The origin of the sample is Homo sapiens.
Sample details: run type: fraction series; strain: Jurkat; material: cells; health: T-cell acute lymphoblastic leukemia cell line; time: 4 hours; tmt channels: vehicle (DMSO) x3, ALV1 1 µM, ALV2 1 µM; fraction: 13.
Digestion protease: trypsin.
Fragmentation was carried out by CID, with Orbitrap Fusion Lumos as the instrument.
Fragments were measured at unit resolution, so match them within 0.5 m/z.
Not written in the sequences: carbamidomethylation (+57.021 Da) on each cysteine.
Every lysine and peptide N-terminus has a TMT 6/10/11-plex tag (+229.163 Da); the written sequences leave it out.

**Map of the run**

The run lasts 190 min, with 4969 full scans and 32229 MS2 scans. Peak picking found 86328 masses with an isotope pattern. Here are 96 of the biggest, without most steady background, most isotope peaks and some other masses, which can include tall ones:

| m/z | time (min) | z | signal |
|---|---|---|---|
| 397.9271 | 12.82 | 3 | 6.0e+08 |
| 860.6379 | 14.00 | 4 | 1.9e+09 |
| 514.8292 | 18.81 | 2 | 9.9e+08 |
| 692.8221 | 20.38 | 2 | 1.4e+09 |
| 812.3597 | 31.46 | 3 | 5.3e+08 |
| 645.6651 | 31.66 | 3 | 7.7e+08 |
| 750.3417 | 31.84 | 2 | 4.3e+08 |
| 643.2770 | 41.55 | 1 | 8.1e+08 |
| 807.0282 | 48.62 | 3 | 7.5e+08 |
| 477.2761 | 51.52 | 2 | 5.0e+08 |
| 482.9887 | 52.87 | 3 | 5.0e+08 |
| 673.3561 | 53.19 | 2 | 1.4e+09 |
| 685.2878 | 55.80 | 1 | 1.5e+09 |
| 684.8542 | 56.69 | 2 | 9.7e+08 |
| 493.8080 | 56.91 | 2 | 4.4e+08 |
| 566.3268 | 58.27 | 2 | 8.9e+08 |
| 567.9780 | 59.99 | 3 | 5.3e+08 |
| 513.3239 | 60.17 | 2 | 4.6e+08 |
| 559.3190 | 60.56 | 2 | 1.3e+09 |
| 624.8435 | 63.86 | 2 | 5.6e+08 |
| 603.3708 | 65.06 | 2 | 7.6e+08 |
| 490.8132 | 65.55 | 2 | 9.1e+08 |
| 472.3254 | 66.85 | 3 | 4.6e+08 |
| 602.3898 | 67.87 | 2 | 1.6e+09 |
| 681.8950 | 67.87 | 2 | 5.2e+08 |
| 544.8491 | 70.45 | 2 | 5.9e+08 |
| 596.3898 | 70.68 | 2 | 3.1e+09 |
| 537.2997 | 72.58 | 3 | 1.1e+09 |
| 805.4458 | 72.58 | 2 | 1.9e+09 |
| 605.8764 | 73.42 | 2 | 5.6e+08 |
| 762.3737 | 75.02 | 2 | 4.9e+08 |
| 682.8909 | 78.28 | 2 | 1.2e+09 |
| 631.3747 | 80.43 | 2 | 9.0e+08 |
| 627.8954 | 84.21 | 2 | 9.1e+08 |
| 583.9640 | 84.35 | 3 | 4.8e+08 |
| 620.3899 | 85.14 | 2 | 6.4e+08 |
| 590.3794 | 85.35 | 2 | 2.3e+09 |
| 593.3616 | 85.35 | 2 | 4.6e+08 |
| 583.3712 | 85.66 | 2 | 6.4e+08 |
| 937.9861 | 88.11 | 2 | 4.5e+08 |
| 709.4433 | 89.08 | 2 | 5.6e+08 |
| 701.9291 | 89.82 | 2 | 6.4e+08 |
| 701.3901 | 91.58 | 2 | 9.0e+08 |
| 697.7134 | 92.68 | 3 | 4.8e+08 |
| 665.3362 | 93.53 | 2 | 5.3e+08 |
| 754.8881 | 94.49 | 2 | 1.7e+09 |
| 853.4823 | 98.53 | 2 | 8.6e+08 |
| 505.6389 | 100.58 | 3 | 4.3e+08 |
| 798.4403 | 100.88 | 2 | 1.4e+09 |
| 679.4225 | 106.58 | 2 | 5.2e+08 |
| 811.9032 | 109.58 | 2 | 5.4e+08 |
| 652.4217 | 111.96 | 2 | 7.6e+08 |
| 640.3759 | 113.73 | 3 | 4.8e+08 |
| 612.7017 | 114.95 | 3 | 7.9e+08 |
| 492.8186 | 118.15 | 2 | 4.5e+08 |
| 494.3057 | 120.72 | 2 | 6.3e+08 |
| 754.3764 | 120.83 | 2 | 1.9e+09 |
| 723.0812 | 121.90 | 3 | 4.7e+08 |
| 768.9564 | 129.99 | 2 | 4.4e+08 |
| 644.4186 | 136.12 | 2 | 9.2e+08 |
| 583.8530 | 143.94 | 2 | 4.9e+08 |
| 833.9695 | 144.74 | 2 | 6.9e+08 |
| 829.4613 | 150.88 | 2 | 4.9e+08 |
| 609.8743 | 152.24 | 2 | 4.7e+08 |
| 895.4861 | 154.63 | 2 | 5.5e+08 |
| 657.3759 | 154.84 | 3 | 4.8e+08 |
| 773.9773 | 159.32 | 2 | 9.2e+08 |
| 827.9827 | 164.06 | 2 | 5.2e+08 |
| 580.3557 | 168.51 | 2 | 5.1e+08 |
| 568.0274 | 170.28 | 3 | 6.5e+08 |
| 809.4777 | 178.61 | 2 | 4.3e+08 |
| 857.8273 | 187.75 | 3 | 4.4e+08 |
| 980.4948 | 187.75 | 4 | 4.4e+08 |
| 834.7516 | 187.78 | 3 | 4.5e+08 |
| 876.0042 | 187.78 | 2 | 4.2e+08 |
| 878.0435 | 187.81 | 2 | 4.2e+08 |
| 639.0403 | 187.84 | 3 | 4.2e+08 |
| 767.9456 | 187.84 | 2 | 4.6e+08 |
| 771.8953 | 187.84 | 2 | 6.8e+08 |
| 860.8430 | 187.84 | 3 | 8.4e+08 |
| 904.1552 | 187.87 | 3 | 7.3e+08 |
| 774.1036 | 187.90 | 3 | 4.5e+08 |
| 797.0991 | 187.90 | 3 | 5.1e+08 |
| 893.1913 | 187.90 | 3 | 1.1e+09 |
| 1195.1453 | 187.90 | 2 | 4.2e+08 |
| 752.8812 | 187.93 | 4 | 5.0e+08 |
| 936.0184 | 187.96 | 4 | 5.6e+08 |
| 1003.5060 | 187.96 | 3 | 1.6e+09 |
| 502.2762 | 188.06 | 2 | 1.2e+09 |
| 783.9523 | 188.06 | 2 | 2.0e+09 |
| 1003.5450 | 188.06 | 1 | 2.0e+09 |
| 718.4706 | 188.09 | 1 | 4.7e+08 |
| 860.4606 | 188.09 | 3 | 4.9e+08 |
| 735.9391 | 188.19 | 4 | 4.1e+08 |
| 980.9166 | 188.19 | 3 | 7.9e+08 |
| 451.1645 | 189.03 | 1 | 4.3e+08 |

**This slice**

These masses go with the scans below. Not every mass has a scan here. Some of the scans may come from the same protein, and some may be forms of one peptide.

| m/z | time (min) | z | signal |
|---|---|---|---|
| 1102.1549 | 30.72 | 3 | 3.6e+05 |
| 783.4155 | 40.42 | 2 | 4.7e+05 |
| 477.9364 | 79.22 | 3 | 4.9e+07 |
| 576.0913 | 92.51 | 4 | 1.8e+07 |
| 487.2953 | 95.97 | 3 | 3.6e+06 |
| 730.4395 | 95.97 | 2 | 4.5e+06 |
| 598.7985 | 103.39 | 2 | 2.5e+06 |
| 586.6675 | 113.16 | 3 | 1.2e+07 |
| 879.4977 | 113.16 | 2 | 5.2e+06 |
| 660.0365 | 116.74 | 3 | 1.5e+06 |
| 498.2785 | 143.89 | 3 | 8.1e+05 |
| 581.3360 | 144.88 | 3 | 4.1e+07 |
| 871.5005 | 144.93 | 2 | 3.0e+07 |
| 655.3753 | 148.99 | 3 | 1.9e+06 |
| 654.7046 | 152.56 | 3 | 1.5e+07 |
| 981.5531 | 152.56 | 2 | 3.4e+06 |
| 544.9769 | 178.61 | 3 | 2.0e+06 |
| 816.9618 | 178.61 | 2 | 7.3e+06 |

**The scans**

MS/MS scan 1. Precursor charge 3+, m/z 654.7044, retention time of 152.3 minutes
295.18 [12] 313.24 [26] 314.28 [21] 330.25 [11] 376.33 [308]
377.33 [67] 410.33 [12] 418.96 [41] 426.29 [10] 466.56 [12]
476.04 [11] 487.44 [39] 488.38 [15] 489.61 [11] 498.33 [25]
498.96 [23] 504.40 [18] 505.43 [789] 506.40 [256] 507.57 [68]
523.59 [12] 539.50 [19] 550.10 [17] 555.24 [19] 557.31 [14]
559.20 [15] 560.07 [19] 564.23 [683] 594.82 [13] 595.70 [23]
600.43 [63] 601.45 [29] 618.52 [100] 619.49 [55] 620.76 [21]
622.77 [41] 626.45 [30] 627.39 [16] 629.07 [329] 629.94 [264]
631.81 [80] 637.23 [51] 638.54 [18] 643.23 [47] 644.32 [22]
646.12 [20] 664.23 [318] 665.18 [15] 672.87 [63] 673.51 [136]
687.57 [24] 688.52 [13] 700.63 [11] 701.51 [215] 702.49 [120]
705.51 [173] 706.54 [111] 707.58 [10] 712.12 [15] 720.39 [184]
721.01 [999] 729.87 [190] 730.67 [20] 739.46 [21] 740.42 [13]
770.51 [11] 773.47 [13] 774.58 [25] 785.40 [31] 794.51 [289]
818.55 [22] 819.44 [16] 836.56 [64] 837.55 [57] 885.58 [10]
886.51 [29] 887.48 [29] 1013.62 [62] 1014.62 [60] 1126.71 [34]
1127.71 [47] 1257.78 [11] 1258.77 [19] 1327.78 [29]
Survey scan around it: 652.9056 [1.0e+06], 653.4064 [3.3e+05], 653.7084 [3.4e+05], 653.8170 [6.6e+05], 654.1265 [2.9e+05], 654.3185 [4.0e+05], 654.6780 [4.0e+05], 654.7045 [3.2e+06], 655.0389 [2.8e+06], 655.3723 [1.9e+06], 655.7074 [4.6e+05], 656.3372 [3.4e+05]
Shortlist:
1. EQLTPSQIMSLEK, confident
Protein: Transcription factor A, mitochondrial (TFAM, Q00059)
Ion assignments: 376.33 y1; 377.33 y1 M+1; 418.96 y5 2+; 498.33 b7-H2O 2+; 505.43 y2; 506.40 y2 M+1; 564.23 b8 2+; 618.52 y3; 629.07 b9 2+; 631.81 y9 2+; 664.23 b10-H2O 2+; 687.57 y4-H2O; 688.52 y4-H2O M+1; 701.51 b4; 702.49 b4 M+1; 705.51 y4; 720.39 b11-H2O 2+; 818.55 y5-H2O; 836.56 y5; 885.58 b6; 1013.62 b7; 1126.71 b8; 1257.78 b9; 1327.78 b10-NH3

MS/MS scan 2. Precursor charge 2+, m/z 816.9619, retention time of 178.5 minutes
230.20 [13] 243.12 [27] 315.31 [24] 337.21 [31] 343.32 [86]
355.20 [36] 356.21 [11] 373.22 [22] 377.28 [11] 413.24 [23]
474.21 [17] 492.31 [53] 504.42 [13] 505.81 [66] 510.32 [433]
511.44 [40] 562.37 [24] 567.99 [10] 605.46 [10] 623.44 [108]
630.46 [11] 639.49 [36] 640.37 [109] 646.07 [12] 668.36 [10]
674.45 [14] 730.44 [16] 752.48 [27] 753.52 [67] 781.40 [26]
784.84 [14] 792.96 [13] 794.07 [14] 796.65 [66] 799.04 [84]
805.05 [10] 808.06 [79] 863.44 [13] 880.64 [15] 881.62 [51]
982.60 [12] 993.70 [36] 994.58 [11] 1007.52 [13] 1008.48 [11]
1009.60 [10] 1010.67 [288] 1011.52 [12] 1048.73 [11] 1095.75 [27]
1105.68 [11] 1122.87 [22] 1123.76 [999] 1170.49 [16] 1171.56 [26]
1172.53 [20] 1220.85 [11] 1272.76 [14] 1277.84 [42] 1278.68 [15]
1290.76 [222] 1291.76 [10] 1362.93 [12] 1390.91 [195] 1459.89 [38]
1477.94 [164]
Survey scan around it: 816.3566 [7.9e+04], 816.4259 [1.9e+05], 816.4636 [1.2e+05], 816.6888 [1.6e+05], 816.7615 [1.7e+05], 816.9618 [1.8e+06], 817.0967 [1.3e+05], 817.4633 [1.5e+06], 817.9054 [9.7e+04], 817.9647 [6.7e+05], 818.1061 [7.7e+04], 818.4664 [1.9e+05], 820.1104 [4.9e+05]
Shortlist:
1. LPAELQELPGLSH, confident
Protein: DNA repair nuclease/redox regulator APEX1 (APEX1, P27695)
Ion assignments: 243.12 y2; 315.31 a1; 343.32 b1; 413.24 y4; 492.31 y5-H2O; 510.32 y5; 511.44 b3; 623.44 y6; 640.37 b4; 752.48 y7; 753.52 b5; 808.06 prec-H2O 2+; 881.62 b6; 1010.67 b7; 1011.52 b7 M+1; 1095.75 a8; 1123.76 b8; 1277.84 b10; 1278.68 b10 M+1; 1290.76 y12; 1291.76 y12 M+1; 1390.91 b11; 1459.89 b12-H2O; 1477.94 b12

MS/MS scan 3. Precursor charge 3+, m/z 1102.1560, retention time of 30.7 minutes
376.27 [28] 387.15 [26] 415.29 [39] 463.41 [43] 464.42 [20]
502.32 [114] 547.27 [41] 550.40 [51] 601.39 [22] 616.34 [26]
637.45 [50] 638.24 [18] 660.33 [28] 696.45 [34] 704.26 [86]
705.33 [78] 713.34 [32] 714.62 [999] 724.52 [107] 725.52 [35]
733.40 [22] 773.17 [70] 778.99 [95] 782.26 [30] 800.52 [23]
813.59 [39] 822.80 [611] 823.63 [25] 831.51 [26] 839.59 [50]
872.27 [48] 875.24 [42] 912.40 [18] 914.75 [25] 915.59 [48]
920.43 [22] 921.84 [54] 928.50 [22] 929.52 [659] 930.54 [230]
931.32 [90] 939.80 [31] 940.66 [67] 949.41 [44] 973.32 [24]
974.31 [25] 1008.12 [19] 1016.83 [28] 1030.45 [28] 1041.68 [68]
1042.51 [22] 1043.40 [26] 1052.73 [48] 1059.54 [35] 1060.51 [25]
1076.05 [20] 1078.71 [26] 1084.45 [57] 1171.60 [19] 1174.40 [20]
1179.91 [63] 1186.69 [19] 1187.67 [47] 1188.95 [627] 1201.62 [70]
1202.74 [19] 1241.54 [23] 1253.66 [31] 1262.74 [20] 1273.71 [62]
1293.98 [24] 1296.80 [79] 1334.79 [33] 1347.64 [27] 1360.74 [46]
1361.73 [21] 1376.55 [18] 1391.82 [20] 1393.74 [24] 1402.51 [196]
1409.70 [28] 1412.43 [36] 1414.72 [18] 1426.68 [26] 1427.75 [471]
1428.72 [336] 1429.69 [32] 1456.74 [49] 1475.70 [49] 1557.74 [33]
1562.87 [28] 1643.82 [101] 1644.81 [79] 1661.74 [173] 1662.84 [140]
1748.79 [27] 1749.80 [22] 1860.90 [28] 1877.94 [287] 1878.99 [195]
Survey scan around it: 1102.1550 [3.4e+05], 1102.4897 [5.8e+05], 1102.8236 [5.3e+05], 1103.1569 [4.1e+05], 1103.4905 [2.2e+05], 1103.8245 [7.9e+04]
Shortlist:
1. NASPNSEPCSSDSVSEPECTTDSSSSK, confident
Protein: Vacuolar protein sorting-associated protein 54 (VPS54, Q9P1Q0)
Ion assignments: 376.27 y1; 415.29 b2; 463.41 y2; 502.32 b3; 550.40 y3; 601.39 y9 2+; 637.45 y4; 696.45 b5-NH3; 714.62 y11 2+; 724.52 y5; 725.52 y5 M+1; 778.99 y12 2+; 800.52 b6; 822.80 y13 2+; 831.51 b14 2+; 839.59 y6; 915.59 y15 2+; 929.52 b7; 930.54 b7 M+1; 940.66 y7; 1041.68 y8; 1042.51 y8 M+1; 1052.73 b18 2+; 1186.69 b9; 1188.95 y20 2+; 1201.62 y9; 1202.74 y9 M+1; 1273.71 b10; 1296.80 y22 2+; 1334.79 b23 2+; 1360.74 b11; 1361.73 b11 M+1; 1402.51 y24 2+; 1409.70 y11-H2O; 1427.75 y11; 1428.72 y11 M+1; 1475.70 b12; 1562.87 b13; 1643.82 y13; 1661.74 b14; 1662.84 b14 M+1; 1748.79 b15; 1749.80 b15 M+1; 1860.90 b16-NH3; 1877.94 b16; 1878.99 b16 M+1

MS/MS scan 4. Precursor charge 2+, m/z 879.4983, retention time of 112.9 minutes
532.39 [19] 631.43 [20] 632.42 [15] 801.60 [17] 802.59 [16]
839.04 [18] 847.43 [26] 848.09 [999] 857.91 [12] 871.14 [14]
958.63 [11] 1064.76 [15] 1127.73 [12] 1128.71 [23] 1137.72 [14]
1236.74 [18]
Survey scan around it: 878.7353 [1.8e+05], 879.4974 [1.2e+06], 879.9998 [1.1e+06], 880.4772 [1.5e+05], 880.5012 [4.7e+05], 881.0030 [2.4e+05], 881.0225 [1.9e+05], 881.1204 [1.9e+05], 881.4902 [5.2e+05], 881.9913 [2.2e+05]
Shortlist:
1. GSSAVGLTAYVM(+15.99)K, probable
Protein: DNA replication licensing factor MCM4 (MCM4, P33991)
Ion assignments: 631.43 b5

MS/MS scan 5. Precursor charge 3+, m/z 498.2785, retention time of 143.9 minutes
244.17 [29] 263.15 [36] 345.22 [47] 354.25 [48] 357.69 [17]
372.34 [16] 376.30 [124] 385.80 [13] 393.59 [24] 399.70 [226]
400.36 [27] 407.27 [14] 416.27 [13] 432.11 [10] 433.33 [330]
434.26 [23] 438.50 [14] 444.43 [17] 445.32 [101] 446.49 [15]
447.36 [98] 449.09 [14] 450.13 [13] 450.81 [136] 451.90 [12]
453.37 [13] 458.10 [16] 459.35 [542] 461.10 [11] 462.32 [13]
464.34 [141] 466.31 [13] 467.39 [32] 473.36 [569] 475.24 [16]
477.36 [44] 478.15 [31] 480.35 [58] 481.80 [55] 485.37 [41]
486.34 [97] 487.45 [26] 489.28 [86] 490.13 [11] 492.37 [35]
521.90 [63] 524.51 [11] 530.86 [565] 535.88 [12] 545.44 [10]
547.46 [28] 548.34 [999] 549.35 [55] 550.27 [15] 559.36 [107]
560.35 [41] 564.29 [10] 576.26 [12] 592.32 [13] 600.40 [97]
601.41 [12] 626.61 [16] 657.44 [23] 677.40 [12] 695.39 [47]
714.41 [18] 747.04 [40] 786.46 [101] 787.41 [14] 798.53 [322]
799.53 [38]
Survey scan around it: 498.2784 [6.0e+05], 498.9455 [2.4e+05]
Shortlist:
1. NDTLLCNGK, confident
Protein: Calcium-dependent secretion activator 2 (CADPS2, Q86UW7)
Ion assignments: 354.25 y4 2+; 376.30 y1; 433.33 y2; 434.26 y2 M+1; 459.35 b2; 467.39 y6 2+; 530.86 b7 2+; 547.46 y3; 559.36 b8 2+; 786.46 b5; 787.41 b5 M+1

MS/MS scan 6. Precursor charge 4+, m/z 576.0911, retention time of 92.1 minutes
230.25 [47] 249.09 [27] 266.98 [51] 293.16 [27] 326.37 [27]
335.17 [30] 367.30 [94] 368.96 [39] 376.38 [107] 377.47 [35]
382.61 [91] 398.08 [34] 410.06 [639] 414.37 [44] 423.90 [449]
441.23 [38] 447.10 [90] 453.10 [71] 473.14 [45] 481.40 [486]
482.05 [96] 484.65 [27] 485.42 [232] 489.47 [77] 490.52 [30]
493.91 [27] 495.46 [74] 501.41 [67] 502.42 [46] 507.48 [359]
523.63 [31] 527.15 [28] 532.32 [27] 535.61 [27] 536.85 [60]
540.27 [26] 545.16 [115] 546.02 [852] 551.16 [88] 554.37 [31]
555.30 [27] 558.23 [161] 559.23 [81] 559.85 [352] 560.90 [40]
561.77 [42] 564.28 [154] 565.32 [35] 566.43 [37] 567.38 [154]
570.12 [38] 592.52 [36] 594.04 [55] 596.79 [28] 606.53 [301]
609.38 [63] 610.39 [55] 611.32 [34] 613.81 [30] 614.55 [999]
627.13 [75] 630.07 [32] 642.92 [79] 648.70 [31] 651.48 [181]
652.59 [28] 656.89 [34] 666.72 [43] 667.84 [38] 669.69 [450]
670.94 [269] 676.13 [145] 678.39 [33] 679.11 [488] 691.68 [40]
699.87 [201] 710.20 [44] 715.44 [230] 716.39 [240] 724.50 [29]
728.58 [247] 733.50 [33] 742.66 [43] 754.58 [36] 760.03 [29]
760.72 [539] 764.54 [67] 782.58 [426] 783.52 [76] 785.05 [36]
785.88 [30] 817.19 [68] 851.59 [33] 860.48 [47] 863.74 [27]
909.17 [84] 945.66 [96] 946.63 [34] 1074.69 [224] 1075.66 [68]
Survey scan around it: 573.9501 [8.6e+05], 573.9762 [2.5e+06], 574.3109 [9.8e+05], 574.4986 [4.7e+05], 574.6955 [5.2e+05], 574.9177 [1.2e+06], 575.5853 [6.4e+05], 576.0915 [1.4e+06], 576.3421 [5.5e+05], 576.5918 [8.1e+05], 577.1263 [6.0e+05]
Shortlist:
1. ALAPSIYEHEDIKK, confident
Protein: DNA replication licensing factor MCM4 (MCM4, P33991)
Ion assignments: 367.30 y2 2+; 376.38 y1; 377.47 y1 M+1; 414.37 b2; 423.90 y3 2+; 481.40 y4 2+; 485.42 b3; 507.48 y8 3+; 545.16 y9 3+; 546.02 y5 2+; 606.53 b9 2+ or y11 3+; 614.55 y6 2+; 651.48 b5-H2O; 652.59 b5-H2O M+1; 669.69 b5; 679.11 y7 2+; 728.58 b11 2+; 760.72 y8 2+; 782.58 b6; 783.52 b6 M+1; 909.17 y11 2+; 945.66 b7; 946.63 b7 M+1; 1074.69 b8; 1075.66 b8 M+1

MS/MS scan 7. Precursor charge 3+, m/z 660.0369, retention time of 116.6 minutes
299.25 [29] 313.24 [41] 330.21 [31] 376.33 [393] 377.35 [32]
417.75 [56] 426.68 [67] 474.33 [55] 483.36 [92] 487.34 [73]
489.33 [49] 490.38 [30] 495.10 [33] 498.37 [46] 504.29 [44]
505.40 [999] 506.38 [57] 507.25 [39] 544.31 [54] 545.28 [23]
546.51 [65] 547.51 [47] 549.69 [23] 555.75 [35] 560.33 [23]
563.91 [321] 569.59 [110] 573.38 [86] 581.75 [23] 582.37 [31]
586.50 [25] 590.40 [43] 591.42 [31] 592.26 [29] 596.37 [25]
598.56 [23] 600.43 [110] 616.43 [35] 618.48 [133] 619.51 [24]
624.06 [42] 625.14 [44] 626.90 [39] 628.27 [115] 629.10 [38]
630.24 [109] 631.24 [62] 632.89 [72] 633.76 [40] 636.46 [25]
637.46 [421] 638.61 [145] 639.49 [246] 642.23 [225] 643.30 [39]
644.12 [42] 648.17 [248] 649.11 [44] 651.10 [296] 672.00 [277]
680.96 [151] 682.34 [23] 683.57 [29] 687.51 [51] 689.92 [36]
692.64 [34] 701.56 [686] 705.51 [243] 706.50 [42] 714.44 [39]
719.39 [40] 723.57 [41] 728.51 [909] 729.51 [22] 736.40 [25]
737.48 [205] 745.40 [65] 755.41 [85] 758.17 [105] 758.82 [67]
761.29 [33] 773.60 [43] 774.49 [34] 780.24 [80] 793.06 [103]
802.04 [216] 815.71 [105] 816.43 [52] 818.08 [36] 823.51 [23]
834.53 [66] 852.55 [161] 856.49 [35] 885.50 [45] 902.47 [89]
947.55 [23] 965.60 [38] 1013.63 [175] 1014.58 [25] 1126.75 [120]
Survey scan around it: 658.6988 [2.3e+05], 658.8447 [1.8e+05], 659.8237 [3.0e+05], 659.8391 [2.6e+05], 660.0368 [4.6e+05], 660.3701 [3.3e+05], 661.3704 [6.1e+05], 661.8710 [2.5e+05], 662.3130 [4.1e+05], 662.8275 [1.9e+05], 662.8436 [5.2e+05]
Compared with scan 1, the neutral mass is about 16.00 Da heavier. Recurring here: that scan's b6, b7, b8, b8 2+, y1, y2, y3 and y4. Moved by the same mass, divided by the ion's charge: that scan's b9 2+ to 637.46, y5 to 852.55, y9 2+ to 639.49.
Shortlist:
1. EQLTPSQIM(+15.99)SLEK, confident
Protein: Transcription factor A, mitochondrial (TFAM, Q00059)
Ion assignments: 376.33 y1; 377.35 y1 M+1; 483.36 y6 2+; 505.40 y2; 506.38 y2 M+1; 563.91 b8 2+; 600.43 b3; 618.48 y3; 619.51 y3 M+1; 637.46 b9 2+; 639.49 y9 2+; 672.00 b10-H2O 2+; 680.96 b10 2+ or y10-H2O 2+; 687.51 y4-H2O; 689.92 y10 2+; 701.56 b4; 705.51 y4; 706.50 y4 M+1; 728.51 b11-H2O 2+; 737.48 b11 2+ or y11-H2O 2+; 793.06 b12-H2O 2+; 834.53 y5-H2O; 852.55 y5; 885.50 b6; 965.60 y6; 1013.63 b7; 1014.58 b7 M+1; 1126.75 b8

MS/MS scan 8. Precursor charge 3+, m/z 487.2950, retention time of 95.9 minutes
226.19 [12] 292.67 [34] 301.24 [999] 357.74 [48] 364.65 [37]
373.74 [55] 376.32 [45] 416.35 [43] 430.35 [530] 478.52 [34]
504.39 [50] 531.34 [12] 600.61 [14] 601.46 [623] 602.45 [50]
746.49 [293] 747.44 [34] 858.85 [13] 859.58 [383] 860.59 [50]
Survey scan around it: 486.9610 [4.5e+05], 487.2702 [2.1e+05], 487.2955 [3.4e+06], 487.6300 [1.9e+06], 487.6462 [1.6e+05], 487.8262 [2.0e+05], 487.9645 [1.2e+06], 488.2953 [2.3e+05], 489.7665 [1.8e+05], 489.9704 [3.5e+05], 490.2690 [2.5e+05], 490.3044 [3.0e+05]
Shortlist:
1. LGMSQIPQK, confident
Protein: Utrophin (UTRN, P46939)
Ion assignments: 357.74 y4 2+; 373.74 b5 2+; 376.32 y1; 430.35 b6 2+; 504.39 y2; 531.34 b3; 601.46 y3; 602.45 y3 M+1; 746.49 b5; 747.44 b5 M+1; 859.58 b6; 860.59 b6 M+1

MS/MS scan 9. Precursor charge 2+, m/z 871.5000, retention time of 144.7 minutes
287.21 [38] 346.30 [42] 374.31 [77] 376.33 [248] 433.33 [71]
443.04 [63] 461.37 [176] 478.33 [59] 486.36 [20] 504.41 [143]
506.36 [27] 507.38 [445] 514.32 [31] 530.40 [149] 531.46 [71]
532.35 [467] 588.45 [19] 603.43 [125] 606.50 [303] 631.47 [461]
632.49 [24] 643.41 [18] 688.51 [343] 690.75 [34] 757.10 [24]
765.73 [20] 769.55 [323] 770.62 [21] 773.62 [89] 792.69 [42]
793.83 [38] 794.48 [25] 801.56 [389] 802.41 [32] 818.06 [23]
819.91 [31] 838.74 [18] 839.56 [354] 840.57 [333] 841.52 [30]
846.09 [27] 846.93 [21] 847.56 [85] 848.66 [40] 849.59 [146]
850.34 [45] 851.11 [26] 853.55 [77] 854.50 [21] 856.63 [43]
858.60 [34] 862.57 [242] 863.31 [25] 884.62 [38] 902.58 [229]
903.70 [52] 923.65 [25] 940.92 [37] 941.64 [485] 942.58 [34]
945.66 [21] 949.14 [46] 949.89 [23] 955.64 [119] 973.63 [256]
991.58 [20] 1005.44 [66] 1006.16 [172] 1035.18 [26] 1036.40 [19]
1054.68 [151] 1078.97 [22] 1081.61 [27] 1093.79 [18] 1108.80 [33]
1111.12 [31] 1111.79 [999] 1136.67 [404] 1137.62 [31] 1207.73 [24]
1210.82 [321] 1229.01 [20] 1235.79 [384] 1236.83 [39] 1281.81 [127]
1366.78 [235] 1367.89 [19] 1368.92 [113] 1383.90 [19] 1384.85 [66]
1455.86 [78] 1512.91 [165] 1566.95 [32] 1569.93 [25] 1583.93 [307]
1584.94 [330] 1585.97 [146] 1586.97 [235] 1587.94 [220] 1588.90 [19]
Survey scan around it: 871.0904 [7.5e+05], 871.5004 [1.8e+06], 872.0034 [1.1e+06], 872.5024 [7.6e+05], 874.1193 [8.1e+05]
Shortlist:
1. GSSAVGLTAYVMK, confident
Protein: DNA replication licensing factor MCM4 (MCM4, P33991)
Ion assignments: 287.21 b1; 346.30 a2; 374.31 b2; 376.33 y1; 433.33 a3; 461.37 b3; 504.41 a4; 507.38 y2; 514.32 b4-H2O; 532.35 b4; 588.45 y3-H2O; 603.43 a5; 606.50 y3; 631.47 b5; 632.49 b5 M+1; 688.51 b6; 769.55 y4; 770.62 y4 M+1; 773.62 a7; 801.56 b7; 802.41 b7 M+1; 862.57 prec-H2O 2+; 884.62 b8-H2O; 902.58 b8; 903.70 b8 M+1; 923.65 y6-H2O; 941.64 y6; 942.58 y6 M+1; 945.66 a9; 955.64 b9-H2O; 973.63 b9; 1054.68 y7; 1093.79 y8-H2O; 1108.80 a10; 1111.79 y8; 1136.67 b10; 1137.62 b10 M+1; 1210.82 y9; 1235.79 b11; 1236.83 b11 M+1; 1281.81 y10; 1366.78 b12; 1367.89 b12 M+1; 1368.92 y11; 1455.86 y12

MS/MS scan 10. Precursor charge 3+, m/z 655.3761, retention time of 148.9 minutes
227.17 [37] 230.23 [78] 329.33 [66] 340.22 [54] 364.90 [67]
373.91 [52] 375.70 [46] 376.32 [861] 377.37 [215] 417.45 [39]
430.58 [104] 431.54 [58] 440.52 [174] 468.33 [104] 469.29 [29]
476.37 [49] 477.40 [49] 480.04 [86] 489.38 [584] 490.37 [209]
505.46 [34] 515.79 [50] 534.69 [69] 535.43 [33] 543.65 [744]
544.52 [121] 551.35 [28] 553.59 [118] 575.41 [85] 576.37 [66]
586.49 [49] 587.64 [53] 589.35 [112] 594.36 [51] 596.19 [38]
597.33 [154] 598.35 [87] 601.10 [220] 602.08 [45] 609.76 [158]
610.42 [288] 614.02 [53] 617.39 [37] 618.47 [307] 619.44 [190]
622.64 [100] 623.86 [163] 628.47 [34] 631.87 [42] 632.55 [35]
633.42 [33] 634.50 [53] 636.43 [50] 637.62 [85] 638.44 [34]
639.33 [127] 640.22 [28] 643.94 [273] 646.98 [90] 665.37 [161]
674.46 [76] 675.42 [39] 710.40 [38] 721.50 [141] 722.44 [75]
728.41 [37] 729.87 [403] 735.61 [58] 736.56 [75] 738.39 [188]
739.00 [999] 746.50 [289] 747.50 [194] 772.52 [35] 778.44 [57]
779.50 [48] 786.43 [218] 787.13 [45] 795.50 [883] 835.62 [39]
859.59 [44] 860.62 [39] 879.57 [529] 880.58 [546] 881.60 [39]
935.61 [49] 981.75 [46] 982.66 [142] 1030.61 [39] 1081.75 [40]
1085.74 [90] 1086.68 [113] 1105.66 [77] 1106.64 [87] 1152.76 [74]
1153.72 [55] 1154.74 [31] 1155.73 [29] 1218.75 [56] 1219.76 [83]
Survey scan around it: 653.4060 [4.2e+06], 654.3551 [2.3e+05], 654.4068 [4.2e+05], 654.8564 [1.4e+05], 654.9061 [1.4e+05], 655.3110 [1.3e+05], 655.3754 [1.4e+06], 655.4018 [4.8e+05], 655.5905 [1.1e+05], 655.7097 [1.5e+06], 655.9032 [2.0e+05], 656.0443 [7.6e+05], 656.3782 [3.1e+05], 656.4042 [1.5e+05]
Shortlist:
1. FSSVAGTPEIQELK, confident
Protein: Inhibitor of nuclear factor kappa-B kinase subunit epsilon (IKBKE, Q14164)
Ion assignments: 376.32 y1; 430.58 y5 2+; 440.52 b7 2+; 480.04 b8-H2O 2+; 489.38 y2; 490.37 y2 M+1; 543.65 y7 2+; 551.35 b3; 553.59 b9 2+; 601.10 b10-H2O 2+; 609.76 b10 2+; 618.47 y3; 622.64 y9 2+; 721.50 b5; 722.44 b5 M+1; 738.39 b12 2+; 746.50 y4; 778.44 b6; 859.59 y5; 879.57 b7; 1085.74 y7; 1105.66 b9; 1218.75 b10

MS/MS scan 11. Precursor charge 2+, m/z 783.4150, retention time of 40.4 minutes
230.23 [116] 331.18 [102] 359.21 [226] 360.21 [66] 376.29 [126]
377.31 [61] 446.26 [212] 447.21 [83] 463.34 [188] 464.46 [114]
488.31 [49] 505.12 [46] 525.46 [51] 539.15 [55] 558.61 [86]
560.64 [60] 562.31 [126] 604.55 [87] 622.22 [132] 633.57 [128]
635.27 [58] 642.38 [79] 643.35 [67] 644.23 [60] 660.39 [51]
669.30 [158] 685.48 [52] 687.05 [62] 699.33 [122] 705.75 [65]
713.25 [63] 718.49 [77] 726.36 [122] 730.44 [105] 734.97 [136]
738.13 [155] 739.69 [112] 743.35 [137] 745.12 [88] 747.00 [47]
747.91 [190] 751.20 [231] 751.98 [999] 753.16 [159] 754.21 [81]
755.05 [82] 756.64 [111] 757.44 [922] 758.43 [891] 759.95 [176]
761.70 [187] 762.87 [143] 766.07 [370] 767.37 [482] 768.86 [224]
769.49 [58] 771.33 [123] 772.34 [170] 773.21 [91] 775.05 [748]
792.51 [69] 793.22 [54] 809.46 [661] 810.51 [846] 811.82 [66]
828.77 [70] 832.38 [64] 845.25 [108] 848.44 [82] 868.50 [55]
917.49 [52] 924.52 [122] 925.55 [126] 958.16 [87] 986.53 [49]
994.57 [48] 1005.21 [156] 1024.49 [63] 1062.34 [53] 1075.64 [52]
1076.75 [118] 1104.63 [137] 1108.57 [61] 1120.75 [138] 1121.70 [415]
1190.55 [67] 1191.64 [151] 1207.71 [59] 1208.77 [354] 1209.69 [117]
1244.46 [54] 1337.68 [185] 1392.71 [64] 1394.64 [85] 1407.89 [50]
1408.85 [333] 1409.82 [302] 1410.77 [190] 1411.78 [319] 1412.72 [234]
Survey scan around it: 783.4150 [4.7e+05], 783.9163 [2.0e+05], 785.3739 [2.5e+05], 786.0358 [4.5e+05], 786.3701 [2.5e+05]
Shortlist:
1. ESPVDCSVSK, confident
Protein: Friend leukemia integration 1 transcription factor (FLI1, Q01543)
Ion assignments: 331.18 a1; 359.21 b1; 360.21 b1 M+1; 376.29 y1; 446.26 b2; 447.21 b2 M+1; 463.34 y2; 562.31 y3; 604.55 y9 2+; 642.38 b4; 757.44 b5; 792.51 y5-NH3; 809.46 y5; 917.49 b6; 924.52 y6; 986.53 b7-H2O; 1075.64 a8; 1120.75 y8; 1190.55 b9; 1207.71 y9

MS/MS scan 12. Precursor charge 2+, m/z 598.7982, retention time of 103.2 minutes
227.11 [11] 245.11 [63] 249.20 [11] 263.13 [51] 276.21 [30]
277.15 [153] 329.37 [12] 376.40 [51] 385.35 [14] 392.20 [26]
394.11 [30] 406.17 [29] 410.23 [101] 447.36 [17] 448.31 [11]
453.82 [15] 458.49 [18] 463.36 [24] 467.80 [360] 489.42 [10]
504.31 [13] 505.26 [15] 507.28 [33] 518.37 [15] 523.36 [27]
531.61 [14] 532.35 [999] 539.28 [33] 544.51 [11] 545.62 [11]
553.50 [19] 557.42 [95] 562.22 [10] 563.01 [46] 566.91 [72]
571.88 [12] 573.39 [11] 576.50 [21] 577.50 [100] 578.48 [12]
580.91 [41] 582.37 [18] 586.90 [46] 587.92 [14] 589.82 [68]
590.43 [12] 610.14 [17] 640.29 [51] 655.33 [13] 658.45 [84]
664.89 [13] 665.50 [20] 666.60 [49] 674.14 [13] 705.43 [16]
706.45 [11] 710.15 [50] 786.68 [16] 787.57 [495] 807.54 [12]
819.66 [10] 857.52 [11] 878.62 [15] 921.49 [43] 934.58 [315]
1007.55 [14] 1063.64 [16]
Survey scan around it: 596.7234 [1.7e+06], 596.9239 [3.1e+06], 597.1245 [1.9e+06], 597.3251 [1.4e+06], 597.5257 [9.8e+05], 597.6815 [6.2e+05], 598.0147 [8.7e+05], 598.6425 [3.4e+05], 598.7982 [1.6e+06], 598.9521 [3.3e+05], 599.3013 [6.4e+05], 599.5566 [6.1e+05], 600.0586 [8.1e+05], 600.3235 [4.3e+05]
Shortlist:
1. VEVTEFED, confident
Protein: Protein SET (SET, Q01105) (or a close relative)
Ion assignments: 245.11 y2-H2O; 263.13 y2; 392.20 y3-H2O; 410.23 y3; 539.28 y4; 557.42 b3; 589.82 prec-H2O 2+; 640.29 y5; 658.45 b4; 787.57 b5; 934.58 b6

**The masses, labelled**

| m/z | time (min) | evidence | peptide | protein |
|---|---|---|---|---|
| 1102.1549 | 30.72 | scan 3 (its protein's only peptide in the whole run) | NASPNSEPCSSDSVSEPECTTDSSSSK | VPS54 (rests on one peptide) |
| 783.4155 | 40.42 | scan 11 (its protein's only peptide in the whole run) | ESPVDCSVSK | FLI1 (rests on one peptide) |
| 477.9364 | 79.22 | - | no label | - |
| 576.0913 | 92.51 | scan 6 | ALAPSIYEHEDIKK | MCM4 |
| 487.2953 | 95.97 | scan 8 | LGMSQIPQK | UTRN |
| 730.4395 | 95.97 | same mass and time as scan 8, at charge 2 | LGMSQIPQK | UTRN |
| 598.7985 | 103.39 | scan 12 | VEVTEFED | SET (or a close relative) |
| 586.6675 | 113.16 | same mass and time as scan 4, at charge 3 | GSSAVGLTAYVM(+15.99)K | MCM4 |
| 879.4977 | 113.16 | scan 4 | GSSAVGLTAYVM(+15.99)K | MCM4 |
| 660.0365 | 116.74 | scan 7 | EQLTPSQIM(+15.99)SLEK | TFAM |
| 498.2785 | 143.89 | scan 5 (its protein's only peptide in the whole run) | NDTLLCNGK | CADPS2 (rests on one peptide) |
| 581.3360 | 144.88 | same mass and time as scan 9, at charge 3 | GSSAVGLTAYVMK | MCM4 |
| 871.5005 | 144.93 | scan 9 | GSSAVGLTAYVMK | MCM4 |
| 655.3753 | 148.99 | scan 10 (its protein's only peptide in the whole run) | FSSVAGTPEIQELK | IKBKE (rests on one peptide) |
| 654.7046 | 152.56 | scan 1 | EQLTPSQIMSLEK | TFAM |
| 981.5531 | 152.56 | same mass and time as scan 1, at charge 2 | EQLTPSQIMSLEK | TFAM |
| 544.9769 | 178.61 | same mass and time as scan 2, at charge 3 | LPAELQELPGLSH | APEX1 |
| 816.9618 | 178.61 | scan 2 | LPAELQELPGLSH | APEX1 |

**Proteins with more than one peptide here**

- Scans 4, 6 and 9: 2 peptides of DNA replication licensing factor MCM4 (MCM4, P33991). These scans cover residues 465-478 and 537-549 of its 863 residues.